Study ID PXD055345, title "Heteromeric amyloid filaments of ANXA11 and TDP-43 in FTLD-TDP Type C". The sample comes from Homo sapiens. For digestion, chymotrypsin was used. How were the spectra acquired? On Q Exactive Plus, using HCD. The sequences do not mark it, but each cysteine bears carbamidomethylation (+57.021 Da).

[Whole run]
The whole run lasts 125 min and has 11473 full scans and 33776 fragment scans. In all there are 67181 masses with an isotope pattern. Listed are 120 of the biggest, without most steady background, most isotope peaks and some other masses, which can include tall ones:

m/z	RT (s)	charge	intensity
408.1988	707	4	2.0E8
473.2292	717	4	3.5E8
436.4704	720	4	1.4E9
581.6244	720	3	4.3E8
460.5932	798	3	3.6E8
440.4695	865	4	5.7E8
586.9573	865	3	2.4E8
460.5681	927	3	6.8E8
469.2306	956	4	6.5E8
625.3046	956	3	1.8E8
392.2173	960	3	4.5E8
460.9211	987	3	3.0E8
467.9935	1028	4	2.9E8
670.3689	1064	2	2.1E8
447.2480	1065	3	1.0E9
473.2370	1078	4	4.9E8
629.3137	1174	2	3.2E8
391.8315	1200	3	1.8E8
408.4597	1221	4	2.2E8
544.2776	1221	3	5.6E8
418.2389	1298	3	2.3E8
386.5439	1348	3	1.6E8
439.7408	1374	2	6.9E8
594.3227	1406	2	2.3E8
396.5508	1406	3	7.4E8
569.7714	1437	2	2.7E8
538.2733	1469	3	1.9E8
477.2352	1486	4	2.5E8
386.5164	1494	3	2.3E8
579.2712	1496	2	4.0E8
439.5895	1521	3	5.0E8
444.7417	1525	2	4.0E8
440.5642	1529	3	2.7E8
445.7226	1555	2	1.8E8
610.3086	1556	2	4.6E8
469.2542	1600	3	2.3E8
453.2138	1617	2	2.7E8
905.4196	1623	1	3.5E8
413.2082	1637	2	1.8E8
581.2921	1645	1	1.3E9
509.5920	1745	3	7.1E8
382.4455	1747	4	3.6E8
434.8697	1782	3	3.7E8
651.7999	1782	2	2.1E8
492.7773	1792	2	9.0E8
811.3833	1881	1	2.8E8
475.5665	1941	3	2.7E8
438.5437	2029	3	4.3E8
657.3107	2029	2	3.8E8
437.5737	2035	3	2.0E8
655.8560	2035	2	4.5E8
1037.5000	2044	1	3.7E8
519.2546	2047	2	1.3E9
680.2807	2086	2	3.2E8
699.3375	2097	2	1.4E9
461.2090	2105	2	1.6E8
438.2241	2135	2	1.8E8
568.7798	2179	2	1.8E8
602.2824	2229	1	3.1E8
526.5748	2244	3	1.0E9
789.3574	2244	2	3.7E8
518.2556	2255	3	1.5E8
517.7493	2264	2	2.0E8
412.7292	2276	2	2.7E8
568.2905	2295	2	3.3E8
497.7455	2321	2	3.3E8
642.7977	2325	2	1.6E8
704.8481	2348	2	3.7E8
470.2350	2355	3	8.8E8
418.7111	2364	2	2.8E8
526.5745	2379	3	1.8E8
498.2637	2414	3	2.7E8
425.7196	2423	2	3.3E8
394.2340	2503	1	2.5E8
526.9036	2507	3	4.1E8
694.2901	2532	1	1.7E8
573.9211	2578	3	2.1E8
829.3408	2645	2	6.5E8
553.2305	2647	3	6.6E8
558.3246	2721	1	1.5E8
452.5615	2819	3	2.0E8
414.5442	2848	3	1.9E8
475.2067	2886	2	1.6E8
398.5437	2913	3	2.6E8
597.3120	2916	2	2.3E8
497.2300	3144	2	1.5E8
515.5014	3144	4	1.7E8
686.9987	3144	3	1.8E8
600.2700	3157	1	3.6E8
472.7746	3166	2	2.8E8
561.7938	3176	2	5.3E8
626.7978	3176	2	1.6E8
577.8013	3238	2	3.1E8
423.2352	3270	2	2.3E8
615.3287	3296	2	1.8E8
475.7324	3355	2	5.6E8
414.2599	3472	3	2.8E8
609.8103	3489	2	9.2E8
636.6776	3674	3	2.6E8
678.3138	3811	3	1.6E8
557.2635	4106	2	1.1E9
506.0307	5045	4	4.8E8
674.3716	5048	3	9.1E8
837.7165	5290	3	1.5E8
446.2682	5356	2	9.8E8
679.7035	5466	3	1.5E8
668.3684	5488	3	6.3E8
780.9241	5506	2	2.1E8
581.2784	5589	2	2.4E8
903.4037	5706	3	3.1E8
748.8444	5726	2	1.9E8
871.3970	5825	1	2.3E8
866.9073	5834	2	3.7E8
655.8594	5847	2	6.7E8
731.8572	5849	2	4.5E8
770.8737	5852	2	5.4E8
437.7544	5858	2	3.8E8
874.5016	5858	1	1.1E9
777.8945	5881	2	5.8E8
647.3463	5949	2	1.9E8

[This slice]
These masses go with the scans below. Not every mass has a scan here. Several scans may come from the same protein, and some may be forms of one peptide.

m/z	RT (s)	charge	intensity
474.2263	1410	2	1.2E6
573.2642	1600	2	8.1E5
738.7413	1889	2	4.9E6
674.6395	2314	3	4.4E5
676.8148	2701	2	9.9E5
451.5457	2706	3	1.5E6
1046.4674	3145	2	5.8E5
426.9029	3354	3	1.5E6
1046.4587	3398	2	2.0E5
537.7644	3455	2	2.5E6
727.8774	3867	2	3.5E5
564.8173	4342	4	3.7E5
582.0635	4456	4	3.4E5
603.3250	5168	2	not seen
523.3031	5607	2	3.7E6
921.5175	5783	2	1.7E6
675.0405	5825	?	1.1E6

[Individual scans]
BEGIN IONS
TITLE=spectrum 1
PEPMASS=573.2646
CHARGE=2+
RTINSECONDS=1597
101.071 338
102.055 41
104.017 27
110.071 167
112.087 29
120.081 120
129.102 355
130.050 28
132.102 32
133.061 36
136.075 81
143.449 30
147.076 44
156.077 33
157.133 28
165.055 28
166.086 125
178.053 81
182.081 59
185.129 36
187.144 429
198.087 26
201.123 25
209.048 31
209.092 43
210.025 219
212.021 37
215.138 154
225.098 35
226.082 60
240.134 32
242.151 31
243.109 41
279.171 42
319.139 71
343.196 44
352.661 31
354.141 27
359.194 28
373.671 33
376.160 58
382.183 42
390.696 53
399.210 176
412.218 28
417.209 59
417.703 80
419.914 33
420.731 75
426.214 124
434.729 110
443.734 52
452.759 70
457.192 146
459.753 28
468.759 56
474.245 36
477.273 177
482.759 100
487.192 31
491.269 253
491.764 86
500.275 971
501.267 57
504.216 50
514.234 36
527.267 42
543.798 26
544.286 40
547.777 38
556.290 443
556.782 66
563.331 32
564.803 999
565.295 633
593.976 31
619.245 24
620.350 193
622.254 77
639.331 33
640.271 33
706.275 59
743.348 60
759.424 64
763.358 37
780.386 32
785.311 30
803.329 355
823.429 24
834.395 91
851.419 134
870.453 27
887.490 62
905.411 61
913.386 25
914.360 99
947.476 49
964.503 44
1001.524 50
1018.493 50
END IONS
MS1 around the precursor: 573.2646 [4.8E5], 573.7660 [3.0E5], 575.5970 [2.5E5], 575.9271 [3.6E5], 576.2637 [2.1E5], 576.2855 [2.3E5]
Assignments: 187.144 -> a2 | 803.329 -> y7 | 101.071 -> Q immonium | 110.071 -> H immonium | 215.138 -> b2 | 457.192 -> y8-18(2+) | 914.360 -> y8-17 | 136.075 -> Y immonium | 319.139 -> y2 | 182.081 -> y1 | 706.275 -> y6 | 376.160 -> y3 | 504.216 -> y4 | 343.196 -> b3 | 487.192 -> y4-17 | 619.245 -> y5
Proposed peptide: TLQPSDQGHY
Confidence in the match: confident

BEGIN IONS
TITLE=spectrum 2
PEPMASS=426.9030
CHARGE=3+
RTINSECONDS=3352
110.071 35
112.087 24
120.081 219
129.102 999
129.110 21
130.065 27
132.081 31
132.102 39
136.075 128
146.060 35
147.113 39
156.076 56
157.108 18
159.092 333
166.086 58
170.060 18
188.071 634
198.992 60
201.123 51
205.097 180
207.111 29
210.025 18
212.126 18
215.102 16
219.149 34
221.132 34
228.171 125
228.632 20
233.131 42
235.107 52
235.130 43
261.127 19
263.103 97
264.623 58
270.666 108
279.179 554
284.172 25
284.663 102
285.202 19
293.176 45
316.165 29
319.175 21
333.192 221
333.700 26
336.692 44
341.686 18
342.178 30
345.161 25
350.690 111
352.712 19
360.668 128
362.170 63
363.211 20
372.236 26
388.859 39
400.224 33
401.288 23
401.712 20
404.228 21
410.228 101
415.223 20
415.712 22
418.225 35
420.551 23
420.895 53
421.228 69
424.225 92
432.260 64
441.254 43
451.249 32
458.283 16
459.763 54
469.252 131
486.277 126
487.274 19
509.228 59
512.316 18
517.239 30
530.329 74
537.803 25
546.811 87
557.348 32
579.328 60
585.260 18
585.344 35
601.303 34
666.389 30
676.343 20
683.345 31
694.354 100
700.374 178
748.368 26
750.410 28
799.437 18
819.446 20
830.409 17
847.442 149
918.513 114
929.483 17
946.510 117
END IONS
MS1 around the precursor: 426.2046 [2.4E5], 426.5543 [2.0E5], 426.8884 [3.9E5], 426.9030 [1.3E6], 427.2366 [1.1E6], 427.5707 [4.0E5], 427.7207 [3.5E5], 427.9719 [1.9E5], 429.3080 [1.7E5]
Assignments: 159.092 -> W immonium | 333.192 -> y2 | 120.081 -> F immonium | 205.097 -> y1 | 700.374 -> b6 | 847.442 -> b7 | 469.252 -> b4-17 | 486.277 -> b4 | 946.510 -> b8 | 918.513 -> a8 | 350.690 -> b6(2+) | 284.663 -> b5-17(2+) | 694.354 -> y5 | 424.225 -> b7(2+) | 421.228 -> precursor-17(3+) | 432.260 -> y3 | 362.170 -> internal-VDF | 579.328 -> y4 | 420.895 -> precursor-18(3+) | 293.176 -> b5(2+) | 235.130 -> b4-17(2+) | 585.344 -> b5 | 557.348 -> a5 | 683.345 -> b6-17 | 342.178 -> b6-17(2+) | 316.165 -> y2-17 | 372.236 -> b3 | 284.172 -> b5-18(2+) | 537.803 -> b9(2+) | 112.087 -> R-17 immonium | 415.712 -> b7-17(2+) | 415.223 -> b7-18(2+) | 676.343 -> y5-18 | 819.446 -> a7 | 285.202 -> b2 | 341.686 -> b6-18(2+) | 929.483 -> b8-17 | 830.409 -> b7-17 | 458.283 -> a4
Proposed peptide: RKSNVDFVKW
Confidence in the match: confident

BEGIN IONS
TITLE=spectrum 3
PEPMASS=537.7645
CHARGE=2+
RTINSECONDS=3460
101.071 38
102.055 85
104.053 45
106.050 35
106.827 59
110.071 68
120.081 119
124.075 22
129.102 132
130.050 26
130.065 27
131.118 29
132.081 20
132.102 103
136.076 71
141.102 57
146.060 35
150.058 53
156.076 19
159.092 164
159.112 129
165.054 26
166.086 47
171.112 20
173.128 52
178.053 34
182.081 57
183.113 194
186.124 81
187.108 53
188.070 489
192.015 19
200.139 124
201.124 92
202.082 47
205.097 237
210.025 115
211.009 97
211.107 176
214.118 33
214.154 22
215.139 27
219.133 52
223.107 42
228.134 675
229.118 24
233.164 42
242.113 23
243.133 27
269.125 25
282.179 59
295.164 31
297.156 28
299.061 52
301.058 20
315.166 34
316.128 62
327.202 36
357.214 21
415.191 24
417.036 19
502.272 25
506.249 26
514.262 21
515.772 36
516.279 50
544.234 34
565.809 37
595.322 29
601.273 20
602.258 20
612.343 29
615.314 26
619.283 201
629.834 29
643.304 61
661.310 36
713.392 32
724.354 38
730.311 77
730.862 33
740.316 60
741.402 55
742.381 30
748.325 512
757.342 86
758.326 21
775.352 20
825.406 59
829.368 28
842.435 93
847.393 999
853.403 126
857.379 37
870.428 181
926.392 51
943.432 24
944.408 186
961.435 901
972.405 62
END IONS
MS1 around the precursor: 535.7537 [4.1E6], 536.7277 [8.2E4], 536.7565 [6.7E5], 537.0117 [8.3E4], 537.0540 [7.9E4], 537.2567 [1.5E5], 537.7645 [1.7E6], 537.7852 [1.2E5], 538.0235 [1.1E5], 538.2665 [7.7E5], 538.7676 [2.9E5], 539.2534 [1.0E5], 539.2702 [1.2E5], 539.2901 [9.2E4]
Assignments: 847.393 -> y6 | 961.435 -> y7 | 228.134 -> b2 | 748.325 -> y5 | 205.097 -> y1 | 619.283 -> y4 | 944.408 -> y7-17 | 870.428 -> b7 | 211.107 -> b2-17 | 159.092 -> W immonium | 853.403 -> b7-17 | 200.139 -> a2 | 842.435 -> a7 | 201.124 -> internal-VE-28 | 102.055 -> E immonium | 186.124 -> internal-NV-28 | 730.311 -> y5-18 | 316.128 -> y2-18 | 724.354 -> b6-17 | 327.202 -> b3 | 544.234 -> internal-EREE | 214.118 -> internal-NV | 595.322 -> b5-17 | 612.343 -> b5 | 943.432 -> y7-18 | 415.191 -> y6-18(2+) | 229.118 -> internal-VE | 514.262 -> internal-VERE | 601.273 -> y4-18 | 602.258 -> y4-17
Proposed peptide: INVEREEW
Confidence in the match: confident

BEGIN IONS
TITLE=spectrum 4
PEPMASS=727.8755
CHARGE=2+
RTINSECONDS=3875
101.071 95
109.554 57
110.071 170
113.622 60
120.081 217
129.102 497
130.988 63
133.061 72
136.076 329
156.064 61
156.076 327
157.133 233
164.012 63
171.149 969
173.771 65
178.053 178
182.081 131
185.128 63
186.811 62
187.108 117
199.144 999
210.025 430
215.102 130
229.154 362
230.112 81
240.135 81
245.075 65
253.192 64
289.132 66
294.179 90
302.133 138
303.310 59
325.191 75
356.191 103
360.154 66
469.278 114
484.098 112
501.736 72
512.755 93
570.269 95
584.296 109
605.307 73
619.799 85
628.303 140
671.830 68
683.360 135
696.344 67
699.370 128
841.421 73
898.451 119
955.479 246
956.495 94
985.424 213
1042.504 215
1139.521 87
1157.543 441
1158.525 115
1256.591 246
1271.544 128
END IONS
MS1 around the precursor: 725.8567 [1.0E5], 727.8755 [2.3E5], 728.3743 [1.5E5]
Assignments: 199.144 -> b2 | 171.149 -> a2 | 1157.543 -> y12 | 156.076 -> y1 | 955.479 -> y10 | 1256.591 -> y13 | 1042.504 -> y11 | 110.071 -> H immonium | 302.133 -> internal-VDS | 683.360 -> y6 | 215.102 -> internal-VD | 898.451 -> y9 | 187.108 -> internal-VD-28 | 469.278 -> y4 | 584.296 -> y5 | 356.191 -> y3 | 570.269 -> y12-18(2+) | 512.755 -> y11-18(2+) | 1139.521 -> y12-18 | 619.799 -> y13-18(2+) | 841.421 -> y8
Proposed peptide: VVVDSGGGTVDLTVH
Confidence in the match: confident

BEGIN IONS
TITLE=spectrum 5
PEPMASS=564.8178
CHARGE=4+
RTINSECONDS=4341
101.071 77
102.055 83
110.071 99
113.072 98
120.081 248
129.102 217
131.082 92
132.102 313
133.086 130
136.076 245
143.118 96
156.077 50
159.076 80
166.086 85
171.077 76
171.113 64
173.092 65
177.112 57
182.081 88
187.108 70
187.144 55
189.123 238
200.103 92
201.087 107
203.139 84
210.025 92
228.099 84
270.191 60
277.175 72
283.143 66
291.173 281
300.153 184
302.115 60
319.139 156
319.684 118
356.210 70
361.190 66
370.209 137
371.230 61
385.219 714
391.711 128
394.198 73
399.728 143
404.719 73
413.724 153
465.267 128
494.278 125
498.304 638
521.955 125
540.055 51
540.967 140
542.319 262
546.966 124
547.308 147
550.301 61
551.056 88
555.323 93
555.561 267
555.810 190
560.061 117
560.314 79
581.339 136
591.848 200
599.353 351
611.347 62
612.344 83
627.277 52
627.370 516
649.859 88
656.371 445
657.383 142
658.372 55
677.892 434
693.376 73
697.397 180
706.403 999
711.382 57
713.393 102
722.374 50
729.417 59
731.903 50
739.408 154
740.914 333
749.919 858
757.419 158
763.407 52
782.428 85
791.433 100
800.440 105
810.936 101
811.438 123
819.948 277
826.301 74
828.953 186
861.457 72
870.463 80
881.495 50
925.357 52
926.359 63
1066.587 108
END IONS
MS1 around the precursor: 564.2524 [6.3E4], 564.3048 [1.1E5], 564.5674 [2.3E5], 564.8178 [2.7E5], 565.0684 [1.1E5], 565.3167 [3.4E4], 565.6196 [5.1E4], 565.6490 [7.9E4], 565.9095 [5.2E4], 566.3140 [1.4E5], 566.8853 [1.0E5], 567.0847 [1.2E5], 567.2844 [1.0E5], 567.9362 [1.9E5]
Assignments: 706.403 -> y13(2+) | 749.919 -> y14(2+) | 385.219 -> b3 | 498.304 -> b4 | 627.370 -> y11(2+) | 656.371 -> b6 | 677.892 -> y12(2+) | 599.353 -> b5 | 740.914 -> y14-18(2+) | 132.102 -> y1 | 291.173 -> b5-18(2+) | 819.948 -> y16-18(2+) | 542.319 -> y9(2+) | 591.848 -> y10(2+) | 828.953 -> y16(2+) | 697.397 -> y13-18(2+) | 757.419 -> b7 | 739.408 -> b7-18 | 413.724 -> b8-18(2+) | 370.209 -> b7-18(2+) | 581.339 -> b5-18 | 319.684 -> b6-18(2+) | 560.061 -> precursor-18(4+) | 800.440 -> y15(2+) | 791.433 -> y15-18(2+) | 143.118 -> internal-AV-28 | 131.082 -> internal-TG-28 | 102.055 -> E immonium | 159.076 -> internal-TG | 560.314 -> precursor-17(4+) | 101.071 -> Q immonium | 173.092 -> internal-TA | 171.113 -> internal-AV | 270.191 -> b2
Proposed peptide: RLDLTGTSGTAVPARREIQTL selected as M+1
Confidence in the match: confident

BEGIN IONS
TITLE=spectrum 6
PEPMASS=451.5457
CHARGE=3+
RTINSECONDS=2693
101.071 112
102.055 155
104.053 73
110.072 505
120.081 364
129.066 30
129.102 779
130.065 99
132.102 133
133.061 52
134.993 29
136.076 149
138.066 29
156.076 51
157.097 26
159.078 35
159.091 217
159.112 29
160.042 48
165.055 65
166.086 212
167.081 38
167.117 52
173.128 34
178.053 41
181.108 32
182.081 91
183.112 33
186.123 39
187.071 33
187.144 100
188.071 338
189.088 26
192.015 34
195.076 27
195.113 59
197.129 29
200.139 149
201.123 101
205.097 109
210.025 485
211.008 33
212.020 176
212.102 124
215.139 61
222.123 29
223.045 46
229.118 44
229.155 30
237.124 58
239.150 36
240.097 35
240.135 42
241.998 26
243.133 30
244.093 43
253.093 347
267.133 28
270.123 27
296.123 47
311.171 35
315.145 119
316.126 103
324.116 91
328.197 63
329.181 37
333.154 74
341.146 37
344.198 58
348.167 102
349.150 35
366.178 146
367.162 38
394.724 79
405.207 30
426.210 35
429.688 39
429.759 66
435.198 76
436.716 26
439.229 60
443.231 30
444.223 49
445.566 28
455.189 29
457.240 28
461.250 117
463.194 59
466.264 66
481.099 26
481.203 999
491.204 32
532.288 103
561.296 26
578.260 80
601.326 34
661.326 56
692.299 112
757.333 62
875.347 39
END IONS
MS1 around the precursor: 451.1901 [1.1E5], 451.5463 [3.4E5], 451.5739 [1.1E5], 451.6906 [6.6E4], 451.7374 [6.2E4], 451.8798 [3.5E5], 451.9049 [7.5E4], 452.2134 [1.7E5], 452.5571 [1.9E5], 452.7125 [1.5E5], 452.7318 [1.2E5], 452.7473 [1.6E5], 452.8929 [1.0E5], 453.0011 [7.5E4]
Assignments: 481.203 -> b4 | 110.072 -> H immonium | 253.093 -> b2 | 159.091 -> W immonium | 102.055 -> E immonium | 366.178 -> b3 | 315.145 -> y2-18 | 461.250 -> y3 | 101.071 -> Q immonium | 692.299 -> b6 | 205.097 -> y1 | 316.126 -> y2-17 | 532.288 -> y4 | 348.167 -> b3-18 | 578.260 -> b5 | 333.154 -> y2 | 328.197 -> internal-AKQ | 463.194 -> b4-18 | 661.326 -> y5 | 444.223 -> y3-17 | 875.347 -> b8-17 | 341.146 -> internal-PNE | 329.181 -> internal-EAK | 311.171 -> internal-EAK-18 | 457.240 -> internal-EAKQ | 436.716 -> y7(2+)
Proposed peptide: HDLDPNEAKQW
Confidence in the match: confident

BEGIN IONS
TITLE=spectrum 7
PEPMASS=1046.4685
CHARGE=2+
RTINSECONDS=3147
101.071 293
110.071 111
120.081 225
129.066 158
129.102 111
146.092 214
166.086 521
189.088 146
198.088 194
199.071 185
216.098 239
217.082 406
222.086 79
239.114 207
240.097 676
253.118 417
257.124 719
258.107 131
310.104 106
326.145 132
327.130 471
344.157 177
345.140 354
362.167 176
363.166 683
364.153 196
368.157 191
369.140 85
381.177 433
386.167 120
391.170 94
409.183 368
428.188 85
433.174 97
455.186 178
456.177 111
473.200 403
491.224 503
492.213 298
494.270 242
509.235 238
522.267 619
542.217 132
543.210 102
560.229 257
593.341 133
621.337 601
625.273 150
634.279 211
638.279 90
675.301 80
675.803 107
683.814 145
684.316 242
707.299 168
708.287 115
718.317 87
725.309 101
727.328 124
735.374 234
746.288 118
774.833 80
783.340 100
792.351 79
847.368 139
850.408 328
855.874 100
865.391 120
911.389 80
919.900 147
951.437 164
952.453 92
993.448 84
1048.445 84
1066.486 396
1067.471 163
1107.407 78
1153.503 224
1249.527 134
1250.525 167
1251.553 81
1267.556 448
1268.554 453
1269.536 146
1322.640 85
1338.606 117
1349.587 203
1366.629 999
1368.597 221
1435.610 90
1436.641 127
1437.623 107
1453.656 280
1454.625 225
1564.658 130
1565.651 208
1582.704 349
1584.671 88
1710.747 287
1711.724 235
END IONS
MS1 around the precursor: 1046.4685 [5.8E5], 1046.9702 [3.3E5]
Assignments: 1366.629 -> b13 | 257.124 -> internal-QQ | 363.166 -> y3-18 | 240.097 -> internal-EQ-18 | 522.267 -> b5 | 621.337 -> b6 | 166.086 -> y1 | 491.224 -> y4-18 | 327.130 -> internal-SEQ-18 | 1268.554 -> b12+i | 1267.556 -> b12 | 381.177 -> y3 | 253.118 -> y2 | 217.082 -> internal-DT | 473.200 -> internal-SEQQ | 1066.486 -> b10 | 409.183 -> b4 | 345.140 -> internal-SEQ | 1582.704 -> b15 | 850.408 -> b8 | 492.213 -> y4-17 | 101.071 -> Q immonium | 1710.747 -> b16 | 1453.656 -> b14 | 684.316 -> b13(2+)+i | 494.270 -> a5 | 216.098 -> internal-QS | 509.235 -> y4 | 735.374 -> b7 | 120.081 -> F immonium | 1153.503 -> b11 | 634.279 -> b12(2+) | 1565.651 -> b15-17 | 1349.587 -> b13-17 | 364.153 -> y3-17 | 198.088 -> internal-QS-18 | 368.157 -> internal-EQQ-18 | 199.071 -> internal-DT-18 | 344.157 -> internal-QQS | 707.299 -> y6-18 | 1250.525 -> b12-17 | 951.437 -> b9 | 625.273 -> b12-18(2+) | 919.900 -> b17(2+) | 189.088 -> internal-DT-28 | 683.814 -> b13(2+) | 847.368 -> b16-17(2+) | 1249.527 -> b12-18 | 593.341 -> a6 | 326.145 -> internal-QQS-18 | 258.107 -> internal-EQ | 1436.641 -> b14-17 | 727.328 -> b14(2+) | 386.167 -> internal-EQQ | 708.287 -> y6-17 | 110.071 -> H immonium | 675.803 -> b13-17(2+)+i | 725.309 -> y6 | 855.874 -> b16(2+) | 783.340 -> b15-17(2+) | 391.170 -> b4-18 | 638.279 -> y5 | 718.317 -> b14-18(2+) | 993.448 -> y18-18(2+) | 911.389 -> b17-17(2+) | 675.301 -> b13-17(2+)
Proposed peptide: SPSHIVNDTDSNVSEQQSF selected as M+1
Confidence in the match: confident

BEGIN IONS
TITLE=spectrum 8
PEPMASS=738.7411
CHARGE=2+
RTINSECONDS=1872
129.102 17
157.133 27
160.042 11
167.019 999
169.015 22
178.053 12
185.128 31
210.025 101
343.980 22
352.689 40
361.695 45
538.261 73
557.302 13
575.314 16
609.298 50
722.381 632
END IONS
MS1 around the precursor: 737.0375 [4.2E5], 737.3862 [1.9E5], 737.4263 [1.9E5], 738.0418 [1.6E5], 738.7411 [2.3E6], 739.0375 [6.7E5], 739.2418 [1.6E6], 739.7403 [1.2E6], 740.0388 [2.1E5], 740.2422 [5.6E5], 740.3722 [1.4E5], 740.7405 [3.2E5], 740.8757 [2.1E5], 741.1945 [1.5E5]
Assignments: no ion series assigned
Proposed peptide: unknown

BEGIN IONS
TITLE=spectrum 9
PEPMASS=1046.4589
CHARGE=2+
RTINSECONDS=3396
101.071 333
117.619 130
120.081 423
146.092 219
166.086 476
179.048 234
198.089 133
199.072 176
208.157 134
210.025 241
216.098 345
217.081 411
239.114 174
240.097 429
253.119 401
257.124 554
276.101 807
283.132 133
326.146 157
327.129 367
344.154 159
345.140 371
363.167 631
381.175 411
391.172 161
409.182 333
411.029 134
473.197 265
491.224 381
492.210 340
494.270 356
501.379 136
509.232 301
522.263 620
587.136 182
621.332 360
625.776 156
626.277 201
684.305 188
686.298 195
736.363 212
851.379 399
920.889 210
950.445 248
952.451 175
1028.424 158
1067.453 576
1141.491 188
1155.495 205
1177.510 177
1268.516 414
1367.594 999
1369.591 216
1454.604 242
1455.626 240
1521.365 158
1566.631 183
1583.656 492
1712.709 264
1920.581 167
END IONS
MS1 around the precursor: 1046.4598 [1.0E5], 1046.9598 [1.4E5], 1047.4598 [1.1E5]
Assignments: 1367.594 -> b13 | 363.167 -> y3-18 | 522.263 -> b5 | 1067.453 -> b10 | 257.124 -> internal-QQ | 1583.656 -> b15 | 166.086 -> y1 | 120.081 -> F immonium | 1268.516 -> b12 | 217.081 -> internal-DT | 381.175 -> y3 | 253.119 -> y2 | 851.379 -> b8 | 491.224 -> y4-18 | 345.140 -> internal-SEQ | 327.129 -> internal-SEQ-18 | 621.332 -> b6 | 494.270 -> a5 | 216.098 -> internal-QS | 492.210 -> y4-17 | 101.071 -> Q immonium | 409.182 -> b4 | 509.232 -> y4 | 473.197 -> internal-SEQQ | 1454.604 -> b14 | 736.363 -> b7 | 626.277 -> b12-18(2+)+i | 684.305 -> b13(2+) | 1566.631 -> b15-17 | 199.072 -> internal-DT-18 | 952.451 -> b9 | 391.172 -> b4-18 | 344.154 -> internal-QQS | 326.146 -> internal-QQS-18 | 625.776 -> b12-18(2+)
Proposed peptide: SPSHIVN[Deamidated]DTDSNVSEQQSF
Confidence in the match: confident

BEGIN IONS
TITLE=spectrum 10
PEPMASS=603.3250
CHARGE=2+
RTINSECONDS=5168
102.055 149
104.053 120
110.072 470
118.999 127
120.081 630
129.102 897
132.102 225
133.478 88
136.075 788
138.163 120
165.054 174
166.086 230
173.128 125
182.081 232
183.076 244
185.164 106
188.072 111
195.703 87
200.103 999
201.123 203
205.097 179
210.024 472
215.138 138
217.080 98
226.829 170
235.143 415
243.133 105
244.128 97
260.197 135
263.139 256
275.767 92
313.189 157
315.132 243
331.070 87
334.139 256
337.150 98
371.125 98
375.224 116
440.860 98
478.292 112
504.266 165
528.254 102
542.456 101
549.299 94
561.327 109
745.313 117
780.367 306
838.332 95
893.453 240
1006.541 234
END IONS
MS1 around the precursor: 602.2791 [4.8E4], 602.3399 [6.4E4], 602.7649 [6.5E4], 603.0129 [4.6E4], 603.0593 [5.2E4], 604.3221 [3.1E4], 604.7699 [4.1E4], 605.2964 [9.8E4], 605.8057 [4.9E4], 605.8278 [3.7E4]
Assignments: 200.103 -> b2 | 120.081 -> F immonium | 780.367 -> y6 | 183.076 -> b2-17 | 893.453 -> y7 | 1006.541 -> y8 | 132.102 -> y1 | 504.266 -> y4 | 313.189 -> b3 | 102.055 -> E immonium | 260.197 -> y2 | 375.224 -> y3
Proposed peptide: AQILFEEN[Deamidated]KL
Confidence in the match: confident

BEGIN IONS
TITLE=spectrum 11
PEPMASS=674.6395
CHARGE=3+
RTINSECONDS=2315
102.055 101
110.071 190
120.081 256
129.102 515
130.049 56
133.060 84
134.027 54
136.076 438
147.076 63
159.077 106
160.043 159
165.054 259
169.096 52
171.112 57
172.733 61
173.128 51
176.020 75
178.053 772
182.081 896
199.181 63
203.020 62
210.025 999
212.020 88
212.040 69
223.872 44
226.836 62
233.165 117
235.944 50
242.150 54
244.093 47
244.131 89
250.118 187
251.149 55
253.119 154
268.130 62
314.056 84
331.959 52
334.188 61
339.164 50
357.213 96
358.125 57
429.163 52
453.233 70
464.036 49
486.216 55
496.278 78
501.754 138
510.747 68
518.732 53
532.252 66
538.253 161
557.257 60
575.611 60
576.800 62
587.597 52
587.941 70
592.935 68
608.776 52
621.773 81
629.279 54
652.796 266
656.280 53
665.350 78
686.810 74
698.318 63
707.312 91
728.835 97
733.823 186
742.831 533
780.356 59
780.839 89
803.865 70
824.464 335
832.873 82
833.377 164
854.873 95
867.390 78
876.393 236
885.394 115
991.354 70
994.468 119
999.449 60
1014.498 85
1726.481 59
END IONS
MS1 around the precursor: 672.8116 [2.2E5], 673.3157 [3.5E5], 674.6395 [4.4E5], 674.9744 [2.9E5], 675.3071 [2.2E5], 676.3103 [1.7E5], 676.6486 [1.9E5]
Assignments: 182.081 -> y1 | 742.831 -> b15(2+) | 136.076 -> Y immonium | 876.393 -> b18-18(2+) | 733.823 -> b15-18(2+) | 833.377 -> y17(2+) | 538.253 -> y5 | 253.119 -> y2 | 885.394 -> b18(2+) | 102.055 -> E immonium | 707.312 -> b14(2+) | 832.873 -> b17-18(2+) | 698.318 -> b14-18(2+) | 557.257 -> b5 | 486.216 -> b4 | 339.164 -> b3-18
Proposed peptide: [Acetyl]-ADKEAGGSDGPRETAPTSAY
Confidence in the match: doubtful

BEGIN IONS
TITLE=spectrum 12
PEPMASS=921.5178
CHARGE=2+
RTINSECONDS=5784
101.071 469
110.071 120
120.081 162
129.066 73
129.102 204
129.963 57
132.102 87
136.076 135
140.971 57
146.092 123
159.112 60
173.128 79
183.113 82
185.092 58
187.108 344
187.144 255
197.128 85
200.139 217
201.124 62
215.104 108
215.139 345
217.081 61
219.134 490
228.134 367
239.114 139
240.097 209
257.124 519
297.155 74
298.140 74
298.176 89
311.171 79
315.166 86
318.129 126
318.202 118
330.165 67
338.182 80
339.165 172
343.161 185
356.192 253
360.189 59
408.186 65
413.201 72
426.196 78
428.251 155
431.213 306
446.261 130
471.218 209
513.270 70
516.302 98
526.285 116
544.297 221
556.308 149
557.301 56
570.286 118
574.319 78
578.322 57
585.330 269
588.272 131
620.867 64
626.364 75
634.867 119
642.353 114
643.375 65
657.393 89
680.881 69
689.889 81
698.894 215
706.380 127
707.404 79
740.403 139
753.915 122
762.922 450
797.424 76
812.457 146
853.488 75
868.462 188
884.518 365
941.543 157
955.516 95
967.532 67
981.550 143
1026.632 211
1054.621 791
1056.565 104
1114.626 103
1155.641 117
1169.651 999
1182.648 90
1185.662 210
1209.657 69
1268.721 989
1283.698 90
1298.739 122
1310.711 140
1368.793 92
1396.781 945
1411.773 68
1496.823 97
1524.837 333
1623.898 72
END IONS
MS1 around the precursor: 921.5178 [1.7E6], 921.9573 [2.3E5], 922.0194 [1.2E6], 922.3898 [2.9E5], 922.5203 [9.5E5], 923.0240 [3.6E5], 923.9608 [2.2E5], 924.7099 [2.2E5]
Assignments: 1169.651 -> b11 | 1268.721 -> b12 | 1396.781 -> b13 | 1054.621 -> b10 | 257.124 -> internal-QQ | 219.134 -> y2 | 101.071 -> Q immonium | 762.922 -> b14(2+) | 228.134 -> internal-VQ | 884.518 -> b8 | 215.139 -> b2 | 187.108 -> internal-VS | 1524.837 -> b14 | 431.213 -> b4 | 585.330 -> b11(2+) | 187.144 -> a2 | 356.192 -> internal-VQQ | 544.297 -> b5 | 200.139 -> internal-VQ-28 | 698.894 -> b13(2+) | 1026.632 -> a10 | 1185.662 -> y11 | 471.218 -> internal-DVQQ | 343.161 -> internal-DVQ | 941.543 -> b9 | 428.251 -> y4-18 | 556.308 -> y5-18 | 812.457 -> b15(2+) | 446.261 -> y4 | 318.129 -> internal-TTD | 1298.739 -> y12 | 753.915 -> b14-18(2+) | 634.867 -> b12(2+) | 318.202 -> y3 | 526.285 -> b5-18 | 215.104 -> internal-DV | 1114.626 -> y10 | 516.302 -> a5 | 298.176 -> b3-18 | 132.102 -> y1 | 315.166 -> internal-QVS | 197.128 -> b2-18 | 689.889 -> b13-18(2+) | 574.319 -> y5 | 297.155 -> internal-QVS-18 | 413.201 -> b4-18 | 1623.898 -> b15 | 330.165 -> internal-TDL | 201.124 -> y2-18 | 217.081 -> internal-TD | 159.112 -> internal-VS-28
Proposed peptide: ITTDLLARGIDVQQVSL
Confidence in the match: confident

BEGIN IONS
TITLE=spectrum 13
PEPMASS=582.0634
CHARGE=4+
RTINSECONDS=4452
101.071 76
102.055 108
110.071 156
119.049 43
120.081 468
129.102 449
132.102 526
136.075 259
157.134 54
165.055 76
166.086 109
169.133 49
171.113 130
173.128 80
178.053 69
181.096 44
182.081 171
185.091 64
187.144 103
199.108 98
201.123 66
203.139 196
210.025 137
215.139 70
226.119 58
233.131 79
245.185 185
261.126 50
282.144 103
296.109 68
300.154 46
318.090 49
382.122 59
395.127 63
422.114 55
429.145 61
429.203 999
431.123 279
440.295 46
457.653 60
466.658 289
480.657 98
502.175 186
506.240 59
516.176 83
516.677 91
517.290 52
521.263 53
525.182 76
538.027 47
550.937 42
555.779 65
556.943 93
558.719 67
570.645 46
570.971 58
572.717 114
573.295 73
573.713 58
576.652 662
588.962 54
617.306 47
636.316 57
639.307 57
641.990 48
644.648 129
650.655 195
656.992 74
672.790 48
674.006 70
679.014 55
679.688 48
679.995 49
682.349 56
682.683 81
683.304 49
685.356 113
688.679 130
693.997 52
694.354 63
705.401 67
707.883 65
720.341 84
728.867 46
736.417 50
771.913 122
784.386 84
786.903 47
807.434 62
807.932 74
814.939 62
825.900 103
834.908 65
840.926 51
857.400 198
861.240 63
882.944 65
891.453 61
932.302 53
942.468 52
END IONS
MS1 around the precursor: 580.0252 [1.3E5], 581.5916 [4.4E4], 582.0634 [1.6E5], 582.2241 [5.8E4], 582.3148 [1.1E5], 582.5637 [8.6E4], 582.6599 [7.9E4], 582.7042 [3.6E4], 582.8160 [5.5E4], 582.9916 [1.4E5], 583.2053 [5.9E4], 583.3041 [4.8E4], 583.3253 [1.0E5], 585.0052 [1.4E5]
Assignments: 429.203 -> b7(2+) | 132.102 -> y1 | 857.400 -> b7 | 245.185 -> y2 | 685.356 -> b5 | 102.055 -> E immonium | 282.144 -> internal-TPT-18 | 825.900 -> b15-18(2+) | 556.943 -> b15(3+) | 720.341 -> b13(2+) | 784.386 -> b14(2+) | 101.071 -> Q immonium | 834.908 -> b15(2+) | 555.779 -> b10(2+) | 694.354 -> b19(3+) | 506.240 -> b9(2+) | 300.154 -> internal-TPT
Proposed peptide: RRWEGGDPGVSNQKTPTTILL
Confidence in the match: fairly confident

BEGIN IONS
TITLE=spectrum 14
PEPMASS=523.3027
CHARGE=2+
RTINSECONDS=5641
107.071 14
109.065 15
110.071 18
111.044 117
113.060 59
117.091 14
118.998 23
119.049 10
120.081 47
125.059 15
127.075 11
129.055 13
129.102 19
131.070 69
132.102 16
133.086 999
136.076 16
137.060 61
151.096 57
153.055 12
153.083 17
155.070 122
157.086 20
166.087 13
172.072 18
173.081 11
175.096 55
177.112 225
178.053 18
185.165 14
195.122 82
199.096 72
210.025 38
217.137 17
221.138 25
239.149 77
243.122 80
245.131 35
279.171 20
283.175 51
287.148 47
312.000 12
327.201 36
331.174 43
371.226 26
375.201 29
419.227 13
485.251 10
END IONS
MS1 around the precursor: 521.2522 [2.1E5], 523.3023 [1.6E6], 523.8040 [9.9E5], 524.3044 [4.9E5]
Assignments: no ion series assigned
Proposed peptide: no confident match

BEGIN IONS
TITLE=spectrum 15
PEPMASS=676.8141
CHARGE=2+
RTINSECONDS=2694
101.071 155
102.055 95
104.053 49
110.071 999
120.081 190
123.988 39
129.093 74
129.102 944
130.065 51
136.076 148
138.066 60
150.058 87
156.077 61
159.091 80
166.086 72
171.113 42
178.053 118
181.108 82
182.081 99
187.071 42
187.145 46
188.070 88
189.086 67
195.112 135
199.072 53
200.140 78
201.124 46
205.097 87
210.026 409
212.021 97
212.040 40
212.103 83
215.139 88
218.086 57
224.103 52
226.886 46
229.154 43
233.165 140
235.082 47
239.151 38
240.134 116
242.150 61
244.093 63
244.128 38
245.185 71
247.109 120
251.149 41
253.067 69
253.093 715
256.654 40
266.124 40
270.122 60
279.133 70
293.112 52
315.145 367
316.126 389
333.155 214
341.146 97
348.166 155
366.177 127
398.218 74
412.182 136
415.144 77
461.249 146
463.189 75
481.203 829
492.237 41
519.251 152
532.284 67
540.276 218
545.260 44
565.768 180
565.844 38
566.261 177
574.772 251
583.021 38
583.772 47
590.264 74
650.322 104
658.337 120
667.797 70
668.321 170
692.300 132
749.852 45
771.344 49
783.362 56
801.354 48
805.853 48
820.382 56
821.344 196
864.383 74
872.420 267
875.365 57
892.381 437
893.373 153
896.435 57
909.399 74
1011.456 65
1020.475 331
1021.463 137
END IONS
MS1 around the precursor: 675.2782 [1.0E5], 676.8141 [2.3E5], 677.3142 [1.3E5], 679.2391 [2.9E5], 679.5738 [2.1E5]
The same neutral mass as scan 6, at another charge and at about the same time. Recurring here: that scan's b2, b3, b4, b6, y1, y2, y3 and y4.
Assignments: 110.071 -> H immonium | 481.203 -> b4 | 253.093 -> b2 | 892.381 -> b8 | 316.126 -> y2-17 | 315.145 -> y2-18 | 1020.475 -> b9 | 872.420 -> y7 | 574.772 -> b10(2+) | 540.276 -> internal-PNEAK | 333.155 -> y2 | 821.344 -> b7 | 565.768 -> b10-18(2+) | 566.261 -> b10-17(2+) | 348.166 -> b3-18 | 101.071 -> Q immonium | 461.249 -> y3 | 412.182 -> internal-PNEA | 692.300 -> b6 | 366.177 -> b3 | 341.146 -> internal-PNE | 102.055 -> E immonium | 205.097 -> y1 | 212.103 -> internal-PN | 159.091 -> W immonium | 200.140 -> internal-AK | 463.189 -> b4-18 | 864.383 -> a8 | 532.284 -> y4 | 244.093 -> internal-NE | 235.082 -> b2-18
Proposed peptide: HDLDPNEAKQW
Confidence in the match: confident

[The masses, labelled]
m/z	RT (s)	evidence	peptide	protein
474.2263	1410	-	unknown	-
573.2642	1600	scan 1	TLQPSDQGHY	VSTM4
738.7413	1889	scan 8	unknown	-
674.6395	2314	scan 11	[Acetyl]-ADKEAGGSDGPRETAPTSAY (only a guess)	HSPA12A, if the peptide is right
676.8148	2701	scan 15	HDLDPNEAKQW	HSPA12A
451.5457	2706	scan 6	HDLDPNEAKQW	HSPA12A
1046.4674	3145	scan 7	SPSHIVNDTDSNVSEQQSF selected as M+1	HSPA12A
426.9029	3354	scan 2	RKSNVDFVKW	HSPA12A
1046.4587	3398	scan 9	SPSHIVN[Deamidated]DTDSNVSEQQSF	HSPA12A
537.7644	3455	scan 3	INVEREEW	EIF4A1 (or a close relative)
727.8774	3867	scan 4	VVVDSGGGTVDLTVH	HSPA12A
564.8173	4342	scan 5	RLDLTGTSGTAVPARREIQTL selected as M+1	HSPA12A
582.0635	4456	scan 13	RRWEGGDPGVSNQKTPTTILL	HSPA12A
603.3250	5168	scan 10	AQILFEEN[Deamidated]KL	VSTM4
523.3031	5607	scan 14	unknown	-
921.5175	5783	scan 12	ITTDLLARGIDVQQVSL	EIF4A1 (or a close relative)
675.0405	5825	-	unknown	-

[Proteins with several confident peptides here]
- Scans 1 and 10: 2 peptides of V-set and transmembrane domain-containing protein 4 (VSTM4, Q8IW00). These scans cover residues 116-125 and 311-320 of its 320 residues.
- Scans 2, 4, 5, 6, 7, 9, 13 and 15: 6 peptides of Heat shock 70 kDa protein 12A (HSPA12A, O43301). These scans cover residues 37-55, 85-105, 123-133, 312-326, 426-435 and 625-645 of its 675 residues. Scan 11 may belong here too.
- Scans 3 and 12: 2 peptides of Eukaryotic initiation factor 4A-I (EIF4A1, P60842). These scans cover residues 251-258 and 327-343 of its 406 residues. Each could also come from a close relative.